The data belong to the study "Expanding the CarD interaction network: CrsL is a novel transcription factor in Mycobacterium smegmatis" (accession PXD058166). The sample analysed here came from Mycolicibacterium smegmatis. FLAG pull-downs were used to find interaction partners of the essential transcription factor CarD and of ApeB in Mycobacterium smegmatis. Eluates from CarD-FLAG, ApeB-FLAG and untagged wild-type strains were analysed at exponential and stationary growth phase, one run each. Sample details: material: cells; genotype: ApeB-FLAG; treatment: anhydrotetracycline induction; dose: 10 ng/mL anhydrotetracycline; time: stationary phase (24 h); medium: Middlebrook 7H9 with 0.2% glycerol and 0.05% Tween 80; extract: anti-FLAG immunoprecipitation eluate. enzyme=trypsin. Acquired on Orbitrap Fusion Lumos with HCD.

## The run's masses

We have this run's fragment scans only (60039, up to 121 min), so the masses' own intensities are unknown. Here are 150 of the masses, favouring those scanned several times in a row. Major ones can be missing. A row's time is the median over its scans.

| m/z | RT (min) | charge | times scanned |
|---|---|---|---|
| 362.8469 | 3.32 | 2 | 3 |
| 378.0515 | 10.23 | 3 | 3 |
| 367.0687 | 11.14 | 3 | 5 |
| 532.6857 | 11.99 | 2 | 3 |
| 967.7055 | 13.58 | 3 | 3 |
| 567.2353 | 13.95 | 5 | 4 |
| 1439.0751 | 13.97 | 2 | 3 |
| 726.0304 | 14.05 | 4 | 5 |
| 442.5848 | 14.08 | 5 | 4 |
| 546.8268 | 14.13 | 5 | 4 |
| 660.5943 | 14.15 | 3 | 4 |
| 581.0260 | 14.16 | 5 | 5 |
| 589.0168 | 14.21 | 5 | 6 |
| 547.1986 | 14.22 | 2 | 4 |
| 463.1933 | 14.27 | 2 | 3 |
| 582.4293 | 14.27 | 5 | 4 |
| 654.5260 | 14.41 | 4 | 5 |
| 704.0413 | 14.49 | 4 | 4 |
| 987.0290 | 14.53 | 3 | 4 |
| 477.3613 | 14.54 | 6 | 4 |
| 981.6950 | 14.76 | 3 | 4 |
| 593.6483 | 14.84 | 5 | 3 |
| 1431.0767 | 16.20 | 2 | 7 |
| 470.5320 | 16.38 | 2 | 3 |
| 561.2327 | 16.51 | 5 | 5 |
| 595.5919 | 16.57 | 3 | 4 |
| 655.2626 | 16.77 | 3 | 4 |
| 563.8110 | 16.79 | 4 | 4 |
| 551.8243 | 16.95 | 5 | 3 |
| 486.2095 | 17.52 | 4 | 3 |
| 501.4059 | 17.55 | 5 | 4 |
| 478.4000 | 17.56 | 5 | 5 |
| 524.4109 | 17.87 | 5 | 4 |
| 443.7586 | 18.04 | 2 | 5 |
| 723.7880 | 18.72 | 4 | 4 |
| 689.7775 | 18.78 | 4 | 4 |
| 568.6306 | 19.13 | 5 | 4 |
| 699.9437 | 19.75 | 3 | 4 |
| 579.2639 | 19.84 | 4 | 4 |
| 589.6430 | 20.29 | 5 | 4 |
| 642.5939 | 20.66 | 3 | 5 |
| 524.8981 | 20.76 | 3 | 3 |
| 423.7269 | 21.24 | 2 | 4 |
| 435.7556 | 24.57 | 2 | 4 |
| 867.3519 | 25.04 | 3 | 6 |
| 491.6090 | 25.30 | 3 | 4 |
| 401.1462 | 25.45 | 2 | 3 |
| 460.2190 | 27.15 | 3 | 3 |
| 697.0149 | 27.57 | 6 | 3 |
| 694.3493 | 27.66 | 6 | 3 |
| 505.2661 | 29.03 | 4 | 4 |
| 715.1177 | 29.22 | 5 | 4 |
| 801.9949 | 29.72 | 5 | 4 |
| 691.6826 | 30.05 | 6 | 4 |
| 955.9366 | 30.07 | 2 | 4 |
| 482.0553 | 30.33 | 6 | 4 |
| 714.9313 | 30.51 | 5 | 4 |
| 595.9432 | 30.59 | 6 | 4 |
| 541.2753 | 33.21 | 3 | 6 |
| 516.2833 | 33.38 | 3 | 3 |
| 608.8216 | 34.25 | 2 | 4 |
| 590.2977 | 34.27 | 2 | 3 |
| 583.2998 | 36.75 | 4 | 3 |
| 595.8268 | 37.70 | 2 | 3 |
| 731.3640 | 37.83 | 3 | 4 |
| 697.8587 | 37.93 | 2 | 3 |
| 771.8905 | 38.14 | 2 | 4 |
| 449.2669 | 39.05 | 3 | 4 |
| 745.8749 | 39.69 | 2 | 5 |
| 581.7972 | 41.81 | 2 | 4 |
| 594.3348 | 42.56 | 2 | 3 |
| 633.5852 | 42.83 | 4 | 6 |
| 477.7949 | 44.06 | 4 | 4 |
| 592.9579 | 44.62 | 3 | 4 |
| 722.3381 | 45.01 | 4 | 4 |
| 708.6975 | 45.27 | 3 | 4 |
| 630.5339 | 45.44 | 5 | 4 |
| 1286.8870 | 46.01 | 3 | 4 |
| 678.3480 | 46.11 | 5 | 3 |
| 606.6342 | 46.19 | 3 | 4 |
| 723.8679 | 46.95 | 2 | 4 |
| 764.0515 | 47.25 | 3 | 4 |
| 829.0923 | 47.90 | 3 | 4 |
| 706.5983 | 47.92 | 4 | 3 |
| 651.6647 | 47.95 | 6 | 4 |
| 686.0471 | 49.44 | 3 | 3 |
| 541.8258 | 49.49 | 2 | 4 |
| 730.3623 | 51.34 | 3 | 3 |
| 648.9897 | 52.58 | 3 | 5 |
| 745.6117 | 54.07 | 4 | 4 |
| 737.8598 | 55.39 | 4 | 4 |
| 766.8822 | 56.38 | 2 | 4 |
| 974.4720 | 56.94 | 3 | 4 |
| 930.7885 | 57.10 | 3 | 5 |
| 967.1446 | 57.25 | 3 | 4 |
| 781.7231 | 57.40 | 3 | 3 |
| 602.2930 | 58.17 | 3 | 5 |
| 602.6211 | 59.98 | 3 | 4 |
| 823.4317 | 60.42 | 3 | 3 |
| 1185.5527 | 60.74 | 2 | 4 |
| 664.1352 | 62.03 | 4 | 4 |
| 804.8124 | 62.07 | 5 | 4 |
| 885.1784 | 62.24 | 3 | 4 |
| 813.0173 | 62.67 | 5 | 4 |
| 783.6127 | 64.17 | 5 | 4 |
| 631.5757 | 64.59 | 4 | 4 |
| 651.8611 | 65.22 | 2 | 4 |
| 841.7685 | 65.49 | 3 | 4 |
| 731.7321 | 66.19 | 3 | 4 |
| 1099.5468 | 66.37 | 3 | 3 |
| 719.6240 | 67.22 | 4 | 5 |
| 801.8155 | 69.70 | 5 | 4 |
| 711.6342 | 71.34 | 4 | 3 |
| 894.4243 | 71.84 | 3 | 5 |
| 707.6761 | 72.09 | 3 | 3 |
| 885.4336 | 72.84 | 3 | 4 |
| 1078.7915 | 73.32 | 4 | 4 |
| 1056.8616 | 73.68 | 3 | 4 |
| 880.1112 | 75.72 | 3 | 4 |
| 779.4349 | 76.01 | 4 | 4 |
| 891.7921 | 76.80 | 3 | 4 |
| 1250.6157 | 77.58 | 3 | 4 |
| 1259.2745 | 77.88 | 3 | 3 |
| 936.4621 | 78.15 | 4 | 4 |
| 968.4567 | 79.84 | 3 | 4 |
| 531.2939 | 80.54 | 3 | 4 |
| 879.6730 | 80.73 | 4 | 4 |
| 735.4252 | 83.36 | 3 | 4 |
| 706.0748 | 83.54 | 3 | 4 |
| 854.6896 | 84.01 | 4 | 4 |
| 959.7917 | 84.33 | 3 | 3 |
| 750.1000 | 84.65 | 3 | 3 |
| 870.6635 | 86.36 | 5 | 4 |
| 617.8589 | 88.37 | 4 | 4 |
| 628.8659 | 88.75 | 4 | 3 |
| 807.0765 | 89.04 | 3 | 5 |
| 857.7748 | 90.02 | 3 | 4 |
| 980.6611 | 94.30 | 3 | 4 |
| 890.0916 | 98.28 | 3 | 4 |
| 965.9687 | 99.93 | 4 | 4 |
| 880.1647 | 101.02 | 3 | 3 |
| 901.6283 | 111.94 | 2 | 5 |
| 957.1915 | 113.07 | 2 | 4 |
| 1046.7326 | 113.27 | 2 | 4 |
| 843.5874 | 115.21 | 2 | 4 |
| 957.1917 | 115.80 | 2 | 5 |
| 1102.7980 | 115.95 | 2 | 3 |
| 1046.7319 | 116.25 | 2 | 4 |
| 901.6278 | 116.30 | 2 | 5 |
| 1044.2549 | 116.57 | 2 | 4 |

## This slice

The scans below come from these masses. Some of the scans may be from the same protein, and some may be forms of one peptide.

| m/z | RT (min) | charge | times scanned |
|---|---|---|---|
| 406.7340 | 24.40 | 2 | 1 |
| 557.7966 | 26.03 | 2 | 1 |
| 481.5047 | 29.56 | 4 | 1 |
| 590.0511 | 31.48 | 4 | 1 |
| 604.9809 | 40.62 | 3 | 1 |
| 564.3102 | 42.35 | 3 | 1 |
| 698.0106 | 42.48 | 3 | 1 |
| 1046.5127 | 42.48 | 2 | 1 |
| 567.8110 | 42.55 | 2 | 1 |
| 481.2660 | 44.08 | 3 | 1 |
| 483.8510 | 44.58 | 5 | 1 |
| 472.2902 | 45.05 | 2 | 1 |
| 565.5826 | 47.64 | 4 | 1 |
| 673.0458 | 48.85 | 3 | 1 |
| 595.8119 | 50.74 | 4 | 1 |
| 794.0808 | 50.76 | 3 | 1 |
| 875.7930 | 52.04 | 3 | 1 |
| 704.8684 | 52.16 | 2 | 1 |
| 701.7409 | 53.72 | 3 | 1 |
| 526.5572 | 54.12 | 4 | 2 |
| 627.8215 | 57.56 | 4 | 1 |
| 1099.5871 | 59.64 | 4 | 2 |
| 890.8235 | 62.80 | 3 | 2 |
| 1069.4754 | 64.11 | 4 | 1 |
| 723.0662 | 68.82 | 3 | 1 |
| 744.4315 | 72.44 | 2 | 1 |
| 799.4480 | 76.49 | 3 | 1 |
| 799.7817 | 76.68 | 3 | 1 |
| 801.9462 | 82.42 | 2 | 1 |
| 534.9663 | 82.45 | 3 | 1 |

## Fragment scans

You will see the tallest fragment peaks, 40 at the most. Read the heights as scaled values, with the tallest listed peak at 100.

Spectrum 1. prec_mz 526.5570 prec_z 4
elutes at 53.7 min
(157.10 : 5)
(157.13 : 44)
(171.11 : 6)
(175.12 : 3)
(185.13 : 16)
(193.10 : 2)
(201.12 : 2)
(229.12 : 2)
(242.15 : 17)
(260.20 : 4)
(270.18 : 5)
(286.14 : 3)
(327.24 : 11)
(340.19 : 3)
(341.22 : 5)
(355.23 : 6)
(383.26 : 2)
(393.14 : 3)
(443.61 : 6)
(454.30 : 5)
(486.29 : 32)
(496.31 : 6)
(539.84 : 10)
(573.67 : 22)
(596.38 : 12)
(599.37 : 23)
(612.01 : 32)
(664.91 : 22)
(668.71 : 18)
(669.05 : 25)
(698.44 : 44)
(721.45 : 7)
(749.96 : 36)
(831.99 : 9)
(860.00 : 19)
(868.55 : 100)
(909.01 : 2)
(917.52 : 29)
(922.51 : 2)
Peptide matches:
#1 VGLDGYGLHIIERVPLPVR: very strong
Explained peaks: b2 at 157.10, y1 at 175.12, b3 at 270.18, internal-GLD at 286.14, internal-DGYG at 393.14, y11^3 at 443.61, y9^2 at 539.84, y15^3 at 573.67, y10^2 at 596.38, y16^3 at 612.01, y11^2 at 664.91, y18^3 at 668.71, y18^3 iso1 at 669.05, y12^2 at 721.45, y13^2 at 749.96, y15^2 at 860.00, y16-NH3^2 at 909.01, y16^2 at 917.52
Probable second peptide in the scan: AIGLVLPELK (2+, m/z 526.84): b2 at 185.13, b3 at 242.15, y2 at 260.20, b4 at 355.23, b5 at 454.30, y4 at 486.29, y5 at 599.37, y6 at 698.44, y8 at 868.55

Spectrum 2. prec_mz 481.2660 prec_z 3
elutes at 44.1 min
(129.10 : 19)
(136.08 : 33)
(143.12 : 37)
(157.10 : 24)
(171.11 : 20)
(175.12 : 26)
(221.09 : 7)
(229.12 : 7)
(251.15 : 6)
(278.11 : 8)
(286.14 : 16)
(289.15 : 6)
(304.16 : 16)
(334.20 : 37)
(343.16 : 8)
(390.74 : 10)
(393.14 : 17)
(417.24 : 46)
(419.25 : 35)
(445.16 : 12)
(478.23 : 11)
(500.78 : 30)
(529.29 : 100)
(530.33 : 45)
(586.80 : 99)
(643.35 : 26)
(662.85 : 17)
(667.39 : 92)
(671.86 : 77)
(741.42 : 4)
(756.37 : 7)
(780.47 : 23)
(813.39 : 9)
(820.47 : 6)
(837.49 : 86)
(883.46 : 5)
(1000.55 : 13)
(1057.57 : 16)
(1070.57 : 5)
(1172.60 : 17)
Against scan 1, the neutral mass is about 661.42 Da lighter. Recurring here: scan 1's b2 and y1. Moved by the same mass, divided by the ion's charge: that scan's y11^2 to 334.20 (y5^2 here), y12^2 to 390.74 (y6^2 here), y13^2 to 419.25 (y7^2 here), y15^2 to 529.29 (y9^2 here), y16^2 to 586.80 (y10^2 here).
Peptide matches:
#1 VGLDGYGLHIIER: very strong
Explained peaks: a2 at 129.10, imm(Y) at 136.08, internal-GL-CO at 143.12, b2 at 157.10, internal-GL at 171.11, y1 at 175.12, internal-GY at 221.09, internal-LD at 229.12, internal-LH at 251.15, internal-GYG at 278.11, internal-GLD at 286.14, y2 at 304.16, y5^2 at 334.20, internal-GLDG at 343.16, y6^2 at 390.74, internal-DGYG at 393.14, y3 at 417.24, y7^2 at 419.25, y8^2 at 500.78, y9^2 at 529.29, y4 at 530.33, y10^2 at 586.80, y11^2 at 643.35, y12-H2O^2 at 662.85, y5 at 667.39, y12^2 at 671.86, y6 at 780.47, y7-NH3 at 820.47, y7 at 837.49, y8 at 1000.55, y9 at 1057.57, y10 at 1172.60

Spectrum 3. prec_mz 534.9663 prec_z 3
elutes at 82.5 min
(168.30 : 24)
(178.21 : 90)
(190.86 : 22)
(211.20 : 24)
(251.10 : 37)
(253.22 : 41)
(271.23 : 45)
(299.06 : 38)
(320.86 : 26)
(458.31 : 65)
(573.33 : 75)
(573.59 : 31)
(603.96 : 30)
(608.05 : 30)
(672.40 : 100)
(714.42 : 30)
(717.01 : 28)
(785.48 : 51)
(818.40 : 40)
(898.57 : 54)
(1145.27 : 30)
Peptide matches:
#1 DYGIGAQILVDLGIR: strong
Explained peaks: a2 at 251.10, y4 at 458.31, y5 at 573.33, y6 at 672.40, y7 at 785.48, b8 at 818.40, y8 at 898.57

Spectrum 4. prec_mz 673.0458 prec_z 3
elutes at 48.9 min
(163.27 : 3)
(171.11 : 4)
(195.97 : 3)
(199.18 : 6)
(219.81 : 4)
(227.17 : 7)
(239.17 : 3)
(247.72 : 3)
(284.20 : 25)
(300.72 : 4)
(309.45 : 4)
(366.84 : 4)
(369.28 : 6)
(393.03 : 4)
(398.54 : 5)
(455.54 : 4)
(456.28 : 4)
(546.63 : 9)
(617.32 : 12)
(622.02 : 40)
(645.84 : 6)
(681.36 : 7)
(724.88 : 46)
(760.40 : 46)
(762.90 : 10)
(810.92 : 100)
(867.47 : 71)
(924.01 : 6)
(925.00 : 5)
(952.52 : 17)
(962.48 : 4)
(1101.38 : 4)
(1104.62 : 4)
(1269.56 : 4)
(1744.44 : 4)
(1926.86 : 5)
Peptide matches:
#1 LGIITAGTGFRDTVQALQR: strong
Explained peaks: b2 at 171.11, internal-II-CO at 199.18, internal-II at 227.17, b3 at 284.20, y11^2 at 645.84, y13^2 at 724.88, y14^2 at 760.40, y15^2 at 810.92, y16^2 at 867.47, y17^2 at 924.01, y18^2 at 952.52

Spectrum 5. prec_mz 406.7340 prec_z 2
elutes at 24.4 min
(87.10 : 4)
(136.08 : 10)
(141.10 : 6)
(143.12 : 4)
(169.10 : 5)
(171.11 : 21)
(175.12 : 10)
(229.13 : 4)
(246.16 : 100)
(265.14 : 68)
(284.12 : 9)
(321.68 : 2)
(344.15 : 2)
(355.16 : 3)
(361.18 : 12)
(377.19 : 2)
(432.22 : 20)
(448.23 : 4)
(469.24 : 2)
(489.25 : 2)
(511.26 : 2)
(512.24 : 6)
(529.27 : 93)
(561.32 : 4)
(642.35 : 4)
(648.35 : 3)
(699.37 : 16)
Peptide matches:
#1 LGLPADAR: very strong
Explained peaks: internal-PA-CO at 141.10, a2 at 143.12, internal-PA at 169.10, b2 at 171.11, y1 at 175.12, y2-NH3 at 229.13, y2 at 246.16, y5^2 at 265.14, internal-PAD at 284.12, y6^2 at 321.68, y3-NH3 at 344.15, internal-PADA at 355.16, y3 at 361.18, y4 at 432.22, y5-H2O at 511.26, y5-NH3 at 512.24, y5 at 529.27, y6 at 642.35, y7 at 699.37

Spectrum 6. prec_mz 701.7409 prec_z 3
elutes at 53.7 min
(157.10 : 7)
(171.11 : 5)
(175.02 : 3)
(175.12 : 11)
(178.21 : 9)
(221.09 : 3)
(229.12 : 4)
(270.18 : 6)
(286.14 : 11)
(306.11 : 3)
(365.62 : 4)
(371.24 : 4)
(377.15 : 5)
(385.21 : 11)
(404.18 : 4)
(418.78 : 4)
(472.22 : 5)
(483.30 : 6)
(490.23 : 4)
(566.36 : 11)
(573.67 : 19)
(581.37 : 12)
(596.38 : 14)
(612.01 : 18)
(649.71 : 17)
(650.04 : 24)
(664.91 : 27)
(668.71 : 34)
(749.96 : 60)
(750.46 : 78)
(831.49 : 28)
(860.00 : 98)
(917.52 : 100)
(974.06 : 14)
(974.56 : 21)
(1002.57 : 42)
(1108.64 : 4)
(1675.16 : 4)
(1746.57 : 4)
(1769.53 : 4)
The same neutral mass as scan 1, in a different charge state and at about the same time. The peaks in common include that scan's y1, y10^2, y11^2, y13^2, y15^2, y16^2, y16^3 and y18^3.
Peptide matches:
#1 VGLDGYGLHIIERVPLPVR: very strong
Explained peaks: b2 at 157.10, internal-GL at 171.11, y1 at 175.12, internal-GY at 221.09, internal-LD at 229.12, b3 at 270.18, internal-GLD at 286.14, y3 at 371.24, b4 at 385.21, y7^2 at 418.78, y8^2 at 483.30, y5 at 581.37, y10^2 at 596.38, y16^3 at 612.01, y17^3 at 649.71, y17^3 iso1 at 650.04, y11^2 at 664.91, y18^3 at 668.71, y13^2 at 749.96, y13^2 iso1 at 750.46, y14^2 at 831.49, y15^2 at 860.00, y16^2 at 917.52, y17^2 at 974.06, y17^2 iso1 at 974.56, y18^2 at 1002.57

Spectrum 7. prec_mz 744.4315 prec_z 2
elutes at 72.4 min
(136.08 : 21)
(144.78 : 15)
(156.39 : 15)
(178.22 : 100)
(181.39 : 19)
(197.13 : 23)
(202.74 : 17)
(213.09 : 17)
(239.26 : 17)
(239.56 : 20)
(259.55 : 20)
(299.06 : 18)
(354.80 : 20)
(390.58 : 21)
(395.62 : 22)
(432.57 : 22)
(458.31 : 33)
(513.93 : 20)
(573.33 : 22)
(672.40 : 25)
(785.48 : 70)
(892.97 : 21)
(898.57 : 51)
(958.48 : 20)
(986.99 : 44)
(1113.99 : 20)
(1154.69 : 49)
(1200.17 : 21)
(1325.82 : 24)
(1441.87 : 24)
Against scan 3, the neutral mass is about 115.03 Da lighter. The peaks in common include scan 3's y4, y5, y6, y7 and y8.
Peptide matches:
#1 YGIGAQILVDLGIR: strong
Explained peaks: imm(Y) at 136.08, y4 at 458.31, y5 at 573.33, y6 at 672.40, y7 at 785.48, y8 at 898.57, y11 at 1154.69

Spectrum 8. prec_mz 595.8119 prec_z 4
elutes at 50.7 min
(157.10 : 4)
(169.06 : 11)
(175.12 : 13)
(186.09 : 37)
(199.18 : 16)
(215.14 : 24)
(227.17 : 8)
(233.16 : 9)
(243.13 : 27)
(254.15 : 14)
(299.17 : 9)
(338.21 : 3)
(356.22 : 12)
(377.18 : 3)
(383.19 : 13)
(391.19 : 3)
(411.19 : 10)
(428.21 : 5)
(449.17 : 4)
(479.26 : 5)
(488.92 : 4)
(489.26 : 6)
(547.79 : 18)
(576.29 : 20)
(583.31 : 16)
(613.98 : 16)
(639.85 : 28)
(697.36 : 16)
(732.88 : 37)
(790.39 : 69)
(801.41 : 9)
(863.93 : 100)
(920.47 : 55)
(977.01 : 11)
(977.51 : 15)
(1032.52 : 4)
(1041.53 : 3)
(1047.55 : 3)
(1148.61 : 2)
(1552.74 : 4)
Peptide matches:
#1 ANLEILFDADLAHRPALETDR: very strong
Explained peaks: b2-NH3 at 169.06, y1 at 175.12, b2 at 186.09, internal-IL-CO at 199.18, internal-LE-CO at 215.14, internal-IL at 227.17, internal-LE at 243.13, b3 at 299.17, internal-LEI-H2O at 338.21, internal-LEI at 356.22, y3 at 391.19, b4-NH3 at 411.19, b4 at 428.21, internal-FDAD at 449.17, y8^2 at 479.26, y13^3 at 488.92, y13^3 iso1 at 489.26, y9^2 at 547.79, y15^3 at 576.29, y10^2 at 583.31, y16^3 at 613.98, y11^2 at 639.85, y12^2 at 697.36, y13^2 at 732.88, y14^2 at 790.39, y7 at 801.41, y15^2 at 863.93, y16^2 at 920.47, y17^2 at 977.01, y17^2 iso1 at 977.51, y18-H2O^2 at 1032.52, y18^2 at 1041.53

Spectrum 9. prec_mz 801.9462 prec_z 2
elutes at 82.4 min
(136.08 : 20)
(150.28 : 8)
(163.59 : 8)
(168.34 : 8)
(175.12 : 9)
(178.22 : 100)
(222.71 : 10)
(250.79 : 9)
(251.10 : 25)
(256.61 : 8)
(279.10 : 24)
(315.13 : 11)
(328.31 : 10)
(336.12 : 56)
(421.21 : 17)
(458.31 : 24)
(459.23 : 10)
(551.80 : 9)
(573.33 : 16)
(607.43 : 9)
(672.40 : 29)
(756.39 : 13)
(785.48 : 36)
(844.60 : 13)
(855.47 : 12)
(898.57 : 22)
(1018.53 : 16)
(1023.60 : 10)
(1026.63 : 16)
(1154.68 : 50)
The same neutral mass as scan 3, at another charge and at about the same time. Shared peaks include scan 3's y4, y5, y6, y7 and y8.
Peptide matches:
#1 DYGIGAQILVDLGIR: very strong
Explained peaks: imm(Y) at 136.08, y1 at 175.12, a2 at 251.10, b2 at 279.10, b3 at 336.12, y4 at 458.31, y5 at 573.33, y6 at 672.40, y7 at 785.48, y8 at 898.57, y9 at 1026.63, y11 at 1154.68

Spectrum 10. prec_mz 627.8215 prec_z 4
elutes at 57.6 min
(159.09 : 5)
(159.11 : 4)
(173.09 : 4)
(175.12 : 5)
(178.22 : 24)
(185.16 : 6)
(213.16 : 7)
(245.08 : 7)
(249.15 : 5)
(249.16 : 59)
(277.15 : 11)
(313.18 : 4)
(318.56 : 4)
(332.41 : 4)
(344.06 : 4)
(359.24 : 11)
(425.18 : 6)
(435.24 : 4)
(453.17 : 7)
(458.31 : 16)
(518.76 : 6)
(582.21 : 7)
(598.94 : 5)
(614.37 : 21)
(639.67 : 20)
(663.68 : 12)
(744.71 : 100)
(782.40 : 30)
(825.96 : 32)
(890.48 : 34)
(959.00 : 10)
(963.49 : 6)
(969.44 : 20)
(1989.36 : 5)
Peptide matches:
#1 YLDEAHEFFEQRGPFAIVIAR: very strong
Explained peaks: y1 at 175.12, internal-IV-CO at 185.16, internal-IV at 213.16, internal-DE at 245.08, a2 at 249.16, b2 at 277.15, y3 at 359.24, internal-DEAH at 453.17, y4 at 458.31, y11^2 at 614.37, y16^3 at 639.67, y19^3 at 744.71, y20^3 at 782.40, y14^2 at 825.96, y15^2 at 890.48, y16^2 at 959.00, b16^2 at 969.44

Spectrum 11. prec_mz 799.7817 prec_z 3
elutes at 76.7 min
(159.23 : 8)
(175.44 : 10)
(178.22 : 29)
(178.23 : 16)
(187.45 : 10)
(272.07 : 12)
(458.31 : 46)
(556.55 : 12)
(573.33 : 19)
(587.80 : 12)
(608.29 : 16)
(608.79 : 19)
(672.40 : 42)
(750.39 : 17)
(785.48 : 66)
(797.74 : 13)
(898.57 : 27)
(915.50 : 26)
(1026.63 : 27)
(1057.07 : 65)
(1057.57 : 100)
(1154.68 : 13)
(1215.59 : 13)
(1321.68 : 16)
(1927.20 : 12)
Peptide matches:
#1 LGLPADARDYGIGAQILVDLGIR as its M+1 isotope: strong
Explained peaks: y4 at 458.31, y5 at 573.33, y6 at 672.40, y7 at 785.48, y8 at 898.57, y17^2 at 915.50, y9 at 1026.63, y20^2 at 1057.07, y20^2 iso1 at 1057.57, y11 at 1154.68

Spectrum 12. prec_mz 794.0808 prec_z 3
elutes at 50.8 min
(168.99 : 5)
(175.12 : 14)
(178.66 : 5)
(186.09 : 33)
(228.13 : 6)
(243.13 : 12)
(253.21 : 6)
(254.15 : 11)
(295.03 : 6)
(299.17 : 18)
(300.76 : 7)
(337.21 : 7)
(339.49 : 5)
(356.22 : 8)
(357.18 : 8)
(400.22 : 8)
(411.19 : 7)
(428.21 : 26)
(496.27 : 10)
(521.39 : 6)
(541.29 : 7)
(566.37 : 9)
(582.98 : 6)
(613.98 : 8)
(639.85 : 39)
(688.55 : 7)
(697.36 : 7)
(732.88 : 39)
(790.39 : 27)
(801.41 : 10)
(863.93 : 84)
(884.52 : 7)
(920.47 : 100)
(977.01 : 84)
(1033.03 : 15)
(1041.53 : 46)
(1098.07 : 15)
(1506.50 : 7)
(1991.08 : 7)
The same neutral mass as scan 8, at another charge and at about the same time. Recurring here: that scan's y11^2, y12^2, y13^2, y14^2, y15^2, y16^2, y17^2 and y18^2.
Peptide matches:
#1 ANLEILFDADLAHRPALETDR: very strong
Explained peaks: y1 at 175.12, b2 at 186.09, internal-NL at 228.13, internal-LE at 243.13, b3 at 299.17, internal-LEI at 356.22, internal-NLE at 357.18, a4 at 400.22, b4-NH3 at 411.19, b4 at 428.21, b5 at 541.29, y11^2 at 639.85, y12^2 at 697.36, y13^2 at 732.88, y14^2 at 790.39, y7 at 801.41, y15^2 at 863.93, y16^2 at 920.47, y17^2 at 977.01, y18-NH3^2 at 1033.03, y18^2 at 1041.53, y19^2 at 1098.07

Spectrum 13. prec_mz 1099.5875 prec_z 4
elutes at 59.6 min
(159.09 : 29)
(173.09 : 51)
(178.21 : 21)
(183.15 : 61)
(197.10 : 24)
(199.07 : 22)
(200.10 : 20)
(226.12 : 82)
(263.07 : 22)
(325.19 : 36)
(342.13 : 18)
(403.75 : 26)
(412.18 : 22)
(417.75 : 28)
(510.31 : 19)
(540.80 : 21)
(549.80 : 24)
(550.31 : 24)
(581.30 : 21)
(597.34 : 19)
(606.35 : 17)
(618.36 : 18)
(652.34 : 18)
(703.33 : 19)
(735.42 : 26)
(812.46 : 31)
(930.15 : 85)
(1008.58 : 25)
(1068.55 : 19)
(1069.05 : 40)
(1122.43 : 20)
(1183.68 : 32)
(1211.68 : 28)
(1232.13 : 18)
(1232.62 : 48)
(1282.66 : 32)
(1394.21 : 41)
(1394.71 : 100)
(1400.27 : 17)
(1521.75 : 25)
Peptide matches: unidentified

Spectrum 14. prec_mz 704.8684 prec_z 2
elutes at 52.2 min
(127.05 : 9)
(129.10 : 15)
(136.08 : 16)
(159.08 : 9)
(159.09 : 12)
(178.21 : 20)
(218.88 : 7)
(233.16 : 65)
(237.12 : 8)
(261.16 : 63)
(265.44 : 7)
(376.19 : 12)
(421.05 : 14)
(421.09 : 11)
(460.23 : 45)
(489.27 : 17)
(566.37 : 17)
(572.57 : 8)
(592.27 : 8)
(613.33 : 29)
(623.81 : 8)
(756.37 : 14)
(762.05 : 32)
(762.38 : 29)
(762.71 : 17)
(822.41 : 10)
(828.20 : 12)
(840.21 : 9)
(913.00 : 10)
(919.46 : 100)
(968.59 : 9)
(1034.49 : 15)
Peptide matches:
#1 LFLDPGFEQSVR as its M+1 isotope: strong
Explained peaks: a2 at 233.16, b2 at 261.16, internal-FLD at 376.19, y8^2 at 460.23, b4 at 489.27, y7 at 822.41, b8 at 919.46, y9 at 1034.49

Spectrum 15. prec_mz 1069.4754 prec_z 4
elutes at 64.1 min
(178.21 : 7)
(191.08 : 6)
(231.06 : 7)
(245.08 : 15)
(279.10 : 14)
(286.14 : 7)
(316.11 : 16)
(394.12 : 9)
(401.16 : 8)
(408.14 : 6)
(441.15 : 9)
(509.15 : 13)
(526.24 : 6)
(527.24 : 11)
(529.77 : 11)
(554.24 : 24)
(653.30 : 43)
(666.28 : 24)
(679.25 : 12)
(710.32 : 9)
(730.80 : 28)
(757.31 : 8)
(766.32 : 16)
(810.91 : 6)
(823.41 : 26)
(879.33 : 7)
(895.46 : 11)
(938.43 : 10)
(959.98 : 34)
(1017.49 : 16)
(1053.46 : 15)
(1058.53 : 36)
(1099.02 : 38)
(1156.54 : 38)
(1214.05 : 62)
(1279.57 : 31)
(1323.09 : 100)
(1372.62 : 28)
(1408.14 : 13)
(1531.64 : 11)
Peptide matches:
#1 MGHDLVGLDDYDEAVSMDDYDEAVYLLGDRRPTESGGAQ: very strong
Explained peaks: internal-DD at 231.06, internal-DE at 245.08, internal-DY at 279.10, internal-GLD at 286.14, internal-DEA at 316.11, internal-DDY at 394.12, internal-GLDD at 401.16, internal-YDE at 408.14, b4 at 441.15, internal-DDYD at 509.15, a5 at 526.24, b10^2 at 527.24, y10^2 at 529.77, b5 at 554.24, b6 at 653.30, b12^2 at 666.28, b7 at 710.32, b13^2 at 730.80, b14-H2O^2 at 757.31, b14^2 at 766.32, b8 at 823.41, y17^2 at 895.46, b9 at 938.43, y18^2 at 959.98, y19^2 at 1017.49, b10 at 1053.46, y10 at 1058.53, y20^2 at 1099.02, y21^2 at 1156.54, y22^2 at 1214.05, y23^2 at 1279.57, y24^2 at 1323.09, y25^2 at 1372.62, y26^2 at 1408.14, b14 at 1531.64

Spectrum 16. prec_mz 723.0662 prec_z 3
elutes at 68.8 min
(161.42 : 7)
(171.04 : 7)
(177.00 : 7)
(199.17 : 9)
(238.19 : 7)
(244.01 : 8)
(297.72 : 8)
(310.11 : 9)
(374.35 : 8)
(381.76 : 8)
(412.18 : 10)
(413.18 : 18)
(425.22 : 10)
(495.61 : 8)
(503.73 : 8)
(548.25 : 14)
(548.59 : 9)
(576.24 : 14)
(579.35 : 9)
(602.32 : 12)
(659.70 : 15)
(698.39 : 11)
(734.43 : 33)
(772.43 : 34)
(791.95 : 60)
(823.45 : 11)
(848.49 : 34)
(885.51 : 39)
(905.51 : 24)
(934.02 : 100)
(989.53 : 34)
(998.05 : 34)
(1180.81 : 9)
Peptide matches:
#1 ATQGNIDAIREILGLAQEVR: strong
Explained peaks: y5 at 602.32, b13^2 at 698.39, y13^2 at 734.43, y7 at 772.43, y14^2 at 791.95, y15^2 at 848.49, y8 at 885.51, y16^2 at 905.51, y17^2 at 934.02, y18-NH3^2 at 989.53, y18^2 at 998.05

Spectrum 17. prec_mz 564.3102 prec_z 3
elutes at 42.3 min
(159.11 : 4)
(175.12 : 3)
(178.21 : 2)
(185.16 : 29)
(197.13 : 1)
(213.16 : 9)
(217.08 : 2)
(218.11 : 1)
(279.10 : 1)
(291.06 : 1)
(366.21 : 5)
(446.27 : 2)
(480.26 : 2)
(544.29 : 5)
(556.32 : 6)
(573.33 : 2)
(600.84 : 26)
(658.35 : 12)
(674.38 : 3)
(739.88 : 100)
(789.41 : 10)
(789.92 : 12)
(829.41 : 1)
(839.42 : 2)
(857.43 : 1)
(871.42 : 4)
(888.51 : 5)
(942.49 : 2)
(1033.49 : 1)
Peptide matches:
#1 LVYDLQLDREISAR: very strong
Explained peaks: y1 at 175.12, a2 at 185.16, b2 at 213.16, internal-YD at 279.10, y6^2 at 366.21, y4 at 446.27, y8^2 at 480.26, y9^2 at 544.29, y10^2 at 600.84, y11^2 at 658.35, y12^2 at 739.88, y13^2 at 789.41, y13^2 iso1 at 789.92, y7-NH3 at 829.41, b8-H2O at 942.49

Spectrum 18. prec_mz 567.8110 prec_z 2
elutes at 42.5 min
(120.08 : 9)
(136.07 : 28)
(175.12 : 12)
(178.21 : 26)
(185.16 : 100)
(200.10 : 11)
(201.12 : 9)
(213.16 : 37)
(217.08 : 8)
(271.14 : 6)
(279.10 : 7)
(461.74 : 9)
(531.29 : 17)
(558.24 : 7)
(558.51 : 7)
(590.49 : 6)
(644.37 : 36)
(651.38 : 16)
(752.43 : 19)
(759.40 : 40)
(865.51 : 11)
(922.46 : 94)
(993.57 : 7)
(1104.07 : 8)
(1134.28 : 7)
Compared with scan 17, this peptide measures about 556.30 Da lighter. Shared peaks include scan 17's b2 and y1. Moved by the same mass, divided by the ion's charge: that scan's y12^2 to 461.74 (y7^2 here).
Peptide matches:
#1 LVYDLQLDR: very strong
Explained peaks: imm(Y) at 136.07, y1 at 175.12, a2 at 185.16, b2 at 213.16, internal-YD at 279.10, y7^2 at 461.74, y4 at 531.29, y5 at 644.37, y6 at 759.40, y7 at 922.46

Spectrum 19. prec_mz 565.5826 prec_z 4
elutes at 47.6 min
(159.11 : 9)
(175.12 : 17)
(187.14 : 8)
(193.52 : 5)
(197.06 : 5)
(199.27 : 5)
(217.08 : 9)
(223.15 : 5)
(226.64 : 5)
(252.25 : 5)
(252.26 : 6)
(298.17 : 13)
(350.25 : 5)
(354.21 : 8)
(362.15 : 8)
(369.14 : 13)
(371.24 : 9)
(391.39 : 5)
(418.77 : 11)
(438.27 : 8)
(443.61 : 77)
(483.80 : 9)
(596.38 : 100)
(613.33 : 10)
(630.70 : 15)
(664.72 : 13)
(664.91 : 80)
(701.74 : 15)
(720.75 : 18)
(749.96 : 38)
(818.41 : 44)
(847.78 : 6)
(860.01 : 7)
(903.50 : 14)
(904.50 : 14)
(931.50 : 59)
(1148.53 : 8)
Against scan 6, the neutral mass is about 156.10 Da heavier. Shared peaks include that scan's y1, y3, y7^2, y10^2, y11^2, y13^2 and y15^2. Moved by the same mass, divided by the ion's charge: that scan's y17^3 to 701.74 (y19^3 here).
Peptide matches:
#1 RVGLDGYGLHIIERVPLPVR: strong
Explained peaks: y1 at 175.12, y3-NH3 at 354.21, y3 at 371.24, y7^2 at 418.77, y11^3 at 443.61, y10^2 at 596.38, y11^2 at 664.91, y19^3 at 701.74, y13^2 at 749.96, b8 at 818.41, y15^2 at 860.01, a9 at 903.50, a9 iso1 at 904.50, b9 at 931.50

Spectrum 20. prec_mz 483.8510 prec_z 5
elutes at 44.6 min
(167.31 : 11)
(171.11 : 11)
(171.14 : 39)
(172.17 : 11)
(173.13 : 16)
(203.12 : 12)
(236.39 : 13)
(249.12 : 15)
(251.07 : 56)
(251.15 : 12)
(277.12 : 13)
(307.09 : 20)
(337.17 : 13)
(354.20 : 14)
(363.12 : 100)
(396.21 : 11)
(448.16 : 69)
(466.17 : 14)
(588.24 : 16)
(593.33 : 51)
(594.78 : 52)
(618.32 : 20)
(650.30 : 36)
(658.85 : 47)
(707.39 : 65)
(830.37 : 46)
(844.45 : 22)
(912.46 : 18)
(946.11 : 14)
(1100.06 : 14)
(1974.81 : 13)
Peptide matches:
#1 LTHEGYEVAVMDLLHPQVHAR: strong
Explained peaks: y6^2 at 354.20, y10^2 at 593.33, y11^2 at 658.85, y6 at 707.39, b7 at 830.37, y7 at 844.45

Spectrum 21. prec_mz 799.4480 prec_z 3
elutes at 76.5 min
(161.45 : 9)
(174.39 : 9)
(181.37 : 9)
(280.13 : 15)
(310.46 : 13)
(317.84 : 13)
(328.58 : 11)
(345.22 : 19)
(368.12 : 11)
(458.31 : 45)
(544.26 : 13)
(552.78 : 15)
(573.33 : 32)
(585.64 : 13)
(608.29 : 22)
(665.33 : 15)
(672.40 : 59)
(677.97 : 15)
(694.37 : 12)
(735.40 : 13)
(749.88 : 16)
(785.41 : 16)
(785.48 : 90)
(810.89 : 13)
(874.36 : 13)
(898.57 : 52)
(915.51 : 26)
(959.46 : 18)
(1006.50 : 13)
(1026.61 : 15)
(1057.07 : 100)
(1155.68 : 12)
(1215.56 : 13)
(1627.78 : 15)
Compared with scan 9, the neutral mass is about 793.44 Da heavier. Recurring here: that scan's y4, y5, y6, y7 and y8.
Peptide matches:
#1 LGLPADARDYGIGAQILVDLGIR: strong
Explained peaks: y3 at 345.22, y4 at 458.31, y5 at 573.33, y6 at 672.40, b15^2 at 749.88, y7 at 785.48, y8 at 898.57, y17^2 at 915.51, y20^2 at 1057.07

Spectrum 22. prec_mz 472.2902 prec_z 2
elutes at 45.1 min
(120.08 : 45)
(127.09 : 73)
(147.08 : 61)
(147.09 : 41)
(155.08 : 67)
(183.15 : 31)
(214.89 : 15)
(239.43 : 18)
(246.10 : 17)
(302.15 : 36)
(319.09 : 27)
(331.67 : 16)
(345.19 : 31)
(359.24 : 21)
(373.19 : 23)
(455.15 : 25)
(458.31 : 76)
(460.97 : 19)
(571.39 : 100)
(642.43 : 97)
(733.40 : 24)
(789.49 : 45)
Peptide matches:
#1 GPFAIVIAR: very strong
Explained peaks: imm(F) at 120.08, a2 at 127.09, b2 at 155.08, b3 at 302.15, a4 at 345.19, y3 at 359.24, b4 at 373.19, y4 at 458.31, y5 at 571.39, y6 at 642.43, y7 at 789.49

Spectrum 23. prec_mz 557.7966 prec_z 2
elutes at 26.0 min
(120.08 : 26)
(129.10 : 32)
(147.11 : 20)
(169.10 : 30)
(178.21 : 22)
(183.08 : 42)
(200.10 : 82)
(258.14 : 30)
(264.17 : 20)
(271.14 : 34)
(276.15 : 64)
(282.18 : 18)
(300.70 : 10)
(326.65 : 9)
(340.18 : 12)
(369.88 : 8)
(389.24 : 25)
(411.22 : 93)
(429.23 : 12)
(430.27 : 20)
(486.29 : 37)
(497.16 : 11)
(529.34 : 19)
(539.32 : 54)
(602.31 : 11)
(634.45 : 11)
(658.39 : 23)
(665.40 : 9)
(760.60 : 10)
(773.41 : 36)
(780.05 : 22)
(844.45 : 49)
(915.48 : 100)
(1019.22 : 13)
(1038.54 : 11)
Peptide matches:
#1 AQAADEVAALR: very strong
Explained peaks: b2-NH3 at 183.08, b2 at 200.10, b3 at 271.14, y4 at 430.27, y5 at 529.34, y6 at 658.39, y7 at 773.41, y8 at 844.45, y9 at 915.48

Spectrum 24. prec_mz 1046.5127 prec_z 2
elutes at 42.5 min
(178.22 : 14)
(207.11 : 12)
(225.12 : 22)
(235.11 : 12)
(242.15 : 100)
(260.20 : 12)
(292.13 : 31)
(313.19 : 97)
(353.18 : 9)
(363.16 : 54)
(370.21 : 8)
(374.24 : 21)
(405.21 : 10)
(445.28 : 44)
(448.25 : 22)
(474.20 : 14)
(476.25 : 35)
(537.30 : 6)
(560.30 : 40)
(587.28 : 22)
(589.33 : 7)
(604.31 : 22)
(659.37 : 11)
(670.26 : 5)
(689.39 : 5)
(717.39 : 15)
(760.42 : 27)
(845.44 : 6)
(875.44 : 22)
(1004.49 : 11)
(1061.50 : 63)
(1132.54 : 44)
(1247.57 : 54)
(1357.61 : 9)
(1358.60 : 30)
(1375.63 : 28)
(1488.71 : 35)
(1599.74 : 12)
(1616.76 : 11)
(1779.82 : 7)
Peptide matches:
#1 LQAYQLQDAGEDTVDANLK: very strong
Explained peaks: internal-AY-CO at 207.11, b2-NH3 at 225.12, internal-AY at 235.11, b2 at 242.15, y2 at 260.20, internal-YQ at 292.13, b3 at 313.19, internal-QAY at 363.16, internal-QLQ at 370.21, y3 at 374.24, internal-YQL at 405.21, y4 at 445.28, a4 at 448.25, b4 at 476.25, y5 at 560.30, b5-NH3 at 587.28, b5 at 604.31, y6 at 659.37, a6 at 689.39, b6 at 717.39, y7 at 760.42, b7 at 845.44, y8 at 875.44, y9 at 1004.49, y10 at 1061.50, y11 at 1132.54, y12 at 1247.57, y13-H2O at 1357.61, y13-NH3 at 1358.60, y13 at 1375.63, y14 at 1488.71, y15-NH3 at 1599.74, y15 at 1616.76, y16 at 1779.82

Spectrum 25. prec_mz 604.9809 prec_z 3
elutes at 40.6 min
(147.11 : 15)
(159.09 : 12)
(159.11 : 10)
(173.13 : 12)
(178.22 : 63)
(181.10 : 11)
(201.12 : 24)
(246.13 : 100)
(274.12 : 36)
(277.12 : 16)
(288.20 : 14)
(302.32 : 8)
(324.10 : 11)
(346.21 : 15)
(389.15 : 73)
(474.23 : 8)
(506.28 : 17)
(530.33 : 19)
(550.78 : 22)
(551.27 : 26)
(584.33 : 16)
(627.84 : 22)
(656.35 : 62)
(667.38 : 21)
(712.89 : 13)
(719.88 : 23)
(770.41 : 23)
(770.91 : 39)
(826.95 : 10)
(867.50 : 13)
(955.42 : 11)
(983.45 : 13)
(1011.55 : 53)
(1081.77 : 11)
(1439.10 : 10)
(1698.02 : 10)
Peptide matches:
#1 C[+57.0215]LDIGSGVGSSIHALAQK: very strong
Explained peaks: y1 at 147.11, internal-SI-CO at 173.13, internal-SI at 201.12, a2 at 246.13, b2 at 274.12, y3 at 346.21, b3 at 389.15, y10^2 at 506.28, y5 at 530.33, y12^2 at 584.33, y13^2 at 627.84, y14^2 at 656.35, y6 at 667.38, y15^2 at 712.89, y16^2 at 770.41, y16^2 iso1 at 770.91, y17^2 at 826.95, y8 at 867.50, y10 at 1011.55

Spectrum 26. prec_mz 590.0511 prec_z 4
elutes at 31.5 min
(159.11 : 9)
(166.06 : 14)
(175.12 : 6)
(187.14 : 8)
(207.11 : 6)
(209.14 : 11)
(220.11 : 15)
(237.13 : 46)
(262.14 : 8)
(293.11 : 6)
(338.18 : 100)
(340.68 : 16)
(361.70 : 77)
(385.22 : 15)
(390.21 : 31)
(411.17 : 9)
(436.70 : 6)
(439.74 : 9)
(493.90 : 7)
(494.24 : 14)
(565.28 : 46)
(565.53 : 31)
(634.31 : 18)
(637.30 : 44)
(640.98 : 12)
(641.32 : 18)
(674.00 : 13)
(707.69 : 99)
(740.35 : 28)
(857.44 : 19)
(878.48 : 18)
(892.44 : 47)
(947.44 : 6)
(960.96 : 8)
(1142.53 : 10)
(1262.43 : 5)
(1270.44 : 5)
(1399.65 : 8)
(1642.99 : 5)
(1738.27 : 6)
Peptide matches:
#1 VHASRLDVPDVETTDIRDYR: strong
Explained peaks: y1 at 175.12, a2 at 209.14, b2 at 237.13, y2 at 338.18, y5^2 at 361.70, internal-RLD at 385.22, b7^2 at 390.21, b8^2 at 439.74, y12^3 at 493.90, y19^4 at 565.28, y19^4 iso1 at 565.53, y10^2 at 634.31, b18^3 at 674.00, y18^3 at 707.69, y12^2 at 740.35, b8 at 878.48

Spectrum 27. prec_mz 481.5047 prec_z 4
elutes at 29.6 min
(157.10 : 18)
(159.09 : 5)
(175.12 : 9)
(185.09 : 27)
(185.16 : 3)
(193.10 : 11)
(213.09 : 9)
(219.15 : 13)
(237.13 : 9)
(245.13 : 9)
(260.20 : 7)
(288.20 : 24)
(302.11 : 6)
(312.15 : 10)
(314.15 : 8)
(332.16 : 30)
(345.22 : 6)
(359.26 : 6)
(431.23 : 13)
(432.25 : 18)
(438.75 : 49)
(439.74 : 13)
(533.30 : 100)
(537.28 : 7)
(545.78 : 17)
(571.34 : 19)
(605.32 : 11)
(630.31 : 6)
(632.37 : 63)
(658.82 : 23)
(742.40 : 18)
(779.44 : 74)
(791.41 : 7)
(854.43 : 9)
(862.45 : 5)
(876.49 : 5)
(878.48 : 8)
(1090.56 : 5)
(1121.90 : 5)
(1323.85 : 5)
Compared with scan 26, this peptide measures about 434.19 Da lighter. Recurring here: that scan's b2, b8, b8^2 and y1.
Peptide matches:
#1 VHASRLDVPDVETTDIR: strong
Explained peaks: y1 at 175.12, b2 at 237.13, y2 at 288.20, internal-DVP at 312.15, b8-NH3^2 at 431.23, b8^2 at 439.74, b10^2 at 545.78, y5 at 605.32, y11^2 at 630.31, b8 at 878.48, b10 at 1090.56
Probable second peptide in the scan: SPFVTSGLR (2+, m/z 482.27): b2 at 185.09, b3 at 332.16, y3 at 345.22, y4 at 432.25, y5 at 533.30, y6 at 632.37, y7 at 779.44, y8 at 876.49

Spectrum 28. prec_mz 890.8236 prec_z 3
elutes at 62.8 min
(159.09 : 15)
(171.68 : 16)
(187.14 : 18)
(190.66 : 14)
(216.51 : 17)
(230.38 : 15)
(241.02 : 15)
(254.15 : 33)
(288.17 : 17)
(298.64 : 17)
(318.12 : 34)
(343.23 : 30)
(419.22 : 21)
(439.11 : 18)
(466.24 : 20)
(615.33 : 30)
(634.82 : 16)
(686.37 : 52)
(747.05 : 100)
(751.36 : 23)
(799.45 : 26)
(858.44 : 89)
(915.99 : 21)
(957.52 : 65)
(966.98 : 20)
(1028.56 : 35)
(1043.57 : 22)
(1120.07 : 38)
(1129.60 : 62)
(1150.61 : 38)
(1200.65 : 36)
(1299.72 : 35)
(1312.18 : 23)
Peptide matches:
#1 ITGVGGTGVVTTSQIVATAGTLAGFHVR: strong
Explained peaks: a2 at 187.14, b3-H2O at 254.15, y5 at 615.33, y6 at 686.37, y7 at 799.45, y9 at 957.52, y10 at 1028.56, b12 at 1043.57, y11 at 1129.60, y24^2 at 1150.61, y12 at 1200.65, y13 at 1299.72

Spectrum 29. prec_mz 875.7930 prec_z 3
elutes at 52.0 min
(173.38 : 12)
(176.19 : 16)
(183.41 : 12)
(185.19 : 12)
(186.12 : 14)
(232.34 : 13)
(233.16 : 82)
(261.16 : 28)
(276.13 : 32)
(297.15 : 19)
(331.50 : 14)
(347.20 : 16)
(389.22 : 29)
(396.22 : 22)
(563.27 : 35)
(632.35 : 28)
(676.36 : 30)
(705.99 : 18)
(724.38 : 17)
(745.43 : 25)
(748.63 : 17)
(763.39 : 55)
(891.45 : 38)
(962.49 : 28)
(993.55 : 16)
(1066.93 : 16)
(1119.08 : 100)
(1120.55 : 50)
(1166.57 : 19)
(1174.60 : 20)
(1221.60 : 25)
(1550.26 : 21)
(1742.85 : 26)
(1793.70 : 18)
Peptide matches:
#1 LFQPAQVVHLAAETGTAQSLSEATR: strong
Explained peaks: a2 at 233.16, b2 at 261.16, internal-FQ at 276.13, internal-QPA at 297.15, y3 at 347.20, b3 at 389.22, internal-PAQV at 396.22, y5 at 563.27, internal-PAQVVH at 632.35, y6 at 676.36, y7 at 763.39, y8 at 891.45, y9 at 962.49, y22^2 at 1119.08, y11 at 1120.55, y23-NH3^2 at 1174.60, y12 at 1221.60, y17 at 1742.85

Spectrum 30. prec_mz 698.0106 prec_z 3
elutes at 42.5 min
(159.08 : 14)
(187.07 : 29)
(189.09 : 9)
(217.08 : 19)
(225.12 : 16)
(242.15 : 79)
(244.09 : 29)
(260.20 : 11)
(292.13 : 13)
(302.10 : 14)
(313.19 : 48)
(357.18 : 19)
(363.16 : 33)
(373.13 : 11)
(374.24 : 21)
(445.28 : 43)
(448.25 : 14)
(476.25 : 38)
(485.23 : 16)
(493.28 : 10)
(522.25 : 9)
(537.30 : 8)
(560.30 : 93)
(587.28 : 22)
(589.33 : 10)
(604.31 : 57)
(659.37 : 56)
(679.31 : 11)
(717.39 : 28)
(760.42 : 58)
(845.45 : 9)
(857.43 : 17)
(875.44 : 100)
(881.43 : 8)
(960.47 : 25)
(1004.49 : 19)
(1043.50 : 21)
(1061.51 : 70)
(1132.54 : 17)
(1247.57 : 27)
The same neutral mass as scan 24, at another charge and at about the same time. The peaks in common include that scan's y5, y6, y7, y8, y9, y10, y11 and y12.
Peptide matches:
#1 LQAYQLQDAGEDTVDANLK: very strong
Explained peaks: internal-DA-CO at 159.08, internal-DA at 187.07, internal-DT-CO at 189.09, internal-DT at 217.08, b2-NH3 at 225.12, b2 at 242.15, internal-QD at 244.09, y2 at 260.20, internal-YQ at 292.13, internal-GED at 302.10, b3 at 313.19, internal-LQD at 357.18, internal-QAY at 363.16, internal-DAGE at 373.13, y3 at 374.24, y4 at 445.28, a4 at 448.25, b4 at 476.25, internal-QLQD at 485.23, y10-H2O^2 at 522.25, y5 at 560.30, b5-NH3 at 587.28, b5 at 604.31, y6 at 659.37, y13-H2O^2 at 679.31, b6 at 717.39, y7 at 760.42, b7 at 845.45, y8-H2O at 857.43, y8 at 875.44, b8 at 960.47, y9 at 1004.49, y10-H2O at 1043.50, y10 at 1061.51, y11 at 1132.54, y12 at 1247.57

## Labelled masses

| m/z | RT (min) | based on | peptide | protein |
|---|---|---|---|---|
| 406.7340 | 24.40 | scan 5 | LGLPADAR | ribAB |
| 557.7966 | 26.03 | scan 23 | AQAADEVAALR | DUF6779 domain-containing protein (I7FU42) |
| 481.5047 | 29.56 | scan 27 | VHASRLDVPDVETTDIR | DUF6779 domain-containing protein (I7FU42) |
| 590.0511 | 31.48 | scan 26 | VHASRLDVPDVETTDIRDYR | DUF6779 domain-containing protein (I7FU42) |
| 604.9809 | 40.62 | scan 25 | C[+57.0215]LDIGSGVGSSIHALAQK | NAD dependent epimerase/dehydratase family protein (A0QPG1) |
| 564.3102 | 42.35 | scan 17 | LVYDLQLDREISAR | DUF6779 domain-containing protein (I7FU42) |
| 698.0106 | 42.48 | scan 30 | LQAYQLQDAGEDTVDANLK | ribAB |
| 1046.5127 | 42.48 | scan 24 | LQAYQLQDAGEDTVDANLK | ribAB |
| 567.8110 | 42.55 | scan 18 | LVYDLQLDR | DUF6779 domain-containing protein (I7FU42) |
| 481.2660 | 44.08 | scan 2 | VGLDGYGLHIIER | ribAB |
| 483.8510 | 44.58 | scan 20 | LTHEGYEVAVMDLLHPQVHAR | NAD dependent epimerase/dehydratase family protein (A0QPG1) |
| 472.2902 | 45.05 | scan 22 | GPFAIVIAR | Membrane protein (A0QQG9) |
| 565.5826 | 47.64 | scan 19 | RVGLDGYGLHIIERVPLPVR | ribAB |
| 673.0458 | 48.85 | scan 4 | LGIITAGTGFRDTVQALQR | Pyruvate ferredoxin/flavodoxin oxidoreductase family protein (A0R2G2) |
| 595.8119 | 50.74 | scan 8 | ANLEILFDADLAHRPALETDR | DUF6779 domain-containing protein (I7FU42) |
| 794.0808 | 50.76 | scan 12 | ANLEILFDADLAHRPALETDR | DUF6779 domain-containing protein (I7FU42) |
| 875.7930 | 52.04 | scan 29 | LFQPAQVVHLAAETGTAQSLSEATR | NAD dependent epimerase/dehydratase family protein (A0QPG1) |
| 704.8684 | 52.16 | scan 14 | LFLDPGFEQSVR as its M+1 isotope | Pyruvate ferredoxin/flavodoxin oxidoreductase family protein (A0R2G2) |
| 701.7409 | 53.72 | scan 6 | VGLDGYGLHIIERVPLPVR | ribAB |
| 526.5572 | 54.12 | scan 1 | VGLDGYGLHIIERVPLPVR | ribAB |
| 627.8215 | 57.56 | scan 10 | YLDEAHEFFEQRGPFAIVIAR | Membrane protein (A0QQG9) |
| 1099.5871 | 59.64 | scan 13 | no label | - |
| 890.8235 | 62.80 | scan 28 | ITGVGGTGVVTTSQIVATAGTLAGFHVR | Pyruvate ferredoxin/flavodoxin oxidoreductase family protein (A0R2G2) |
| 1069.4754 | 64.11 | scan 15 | MGHDLVGLDDYDEAVSMDDYDEAVYLLGDRRPTESGGAQ | ribAB |
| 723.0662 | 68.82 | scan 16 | ATQGNIDAIREILGLAQEVR | Pyruvate ferredoxin/flavodoxin oxidoreductase family protein (A0R2G2) |
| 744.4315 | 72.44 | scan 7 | YGIGAQILVDLGIR | ribAB |
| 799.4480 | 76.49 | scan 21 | LGLPADARDYGIGAQILVDLGIR | ribAB |
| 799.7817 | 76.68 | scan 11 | LGLPADARDYGIGAQILVDLGIR as its M+1 isotope | ribAB |
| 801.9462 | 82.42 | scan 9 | DYGIGAQILVDLGIR | ribAB |
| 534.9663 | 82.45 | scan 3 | DYGIGAQILVDLGIR | ribAB |

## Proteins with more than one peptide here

- Scans 1, 2, 3, 5, 6, 7, 9, 11, 15, 19, 21, 24 and 30: 9 peptides of Riboflavin biosynthesis protein RibBA (ribAB, I7GAE8). These scans cover residues 313-354, 366-385 and 401-439 of its 439 residues.
- Scans 4, 14, 16 and 28: 4 peptides of Pyruvate ferredoxin/flavodoxin oxidoreductase family protein (MSMEG_5100, A0R2G2). These scans cover residues 284-302, 721-748, 1019-1030 and 1111-1130 of its 1161 residues.
- Scans 8, 12, 17, 18, 23, 26 and 27: 6 peptides of DUF6779 domain-containing protein (MSMEI_5940, I7FU42). These scans cover residues 82-95, 116-126, 134-154 and 163-182 of its 539 residues.
- Scans 10 and 22: 2 peptides of Membrane protein (MSMEG_0750, A0QQG9). These scans cover residues 122-142 of its 240 residues.
- Scans 20, 25 and 29: 3 peptides of NAD dependent epimerase/dehydratase family protein (MSMEG_0386, A0QPG1). These scans cover residues 42-62, 91-115 and 299-316 of its 377 residues.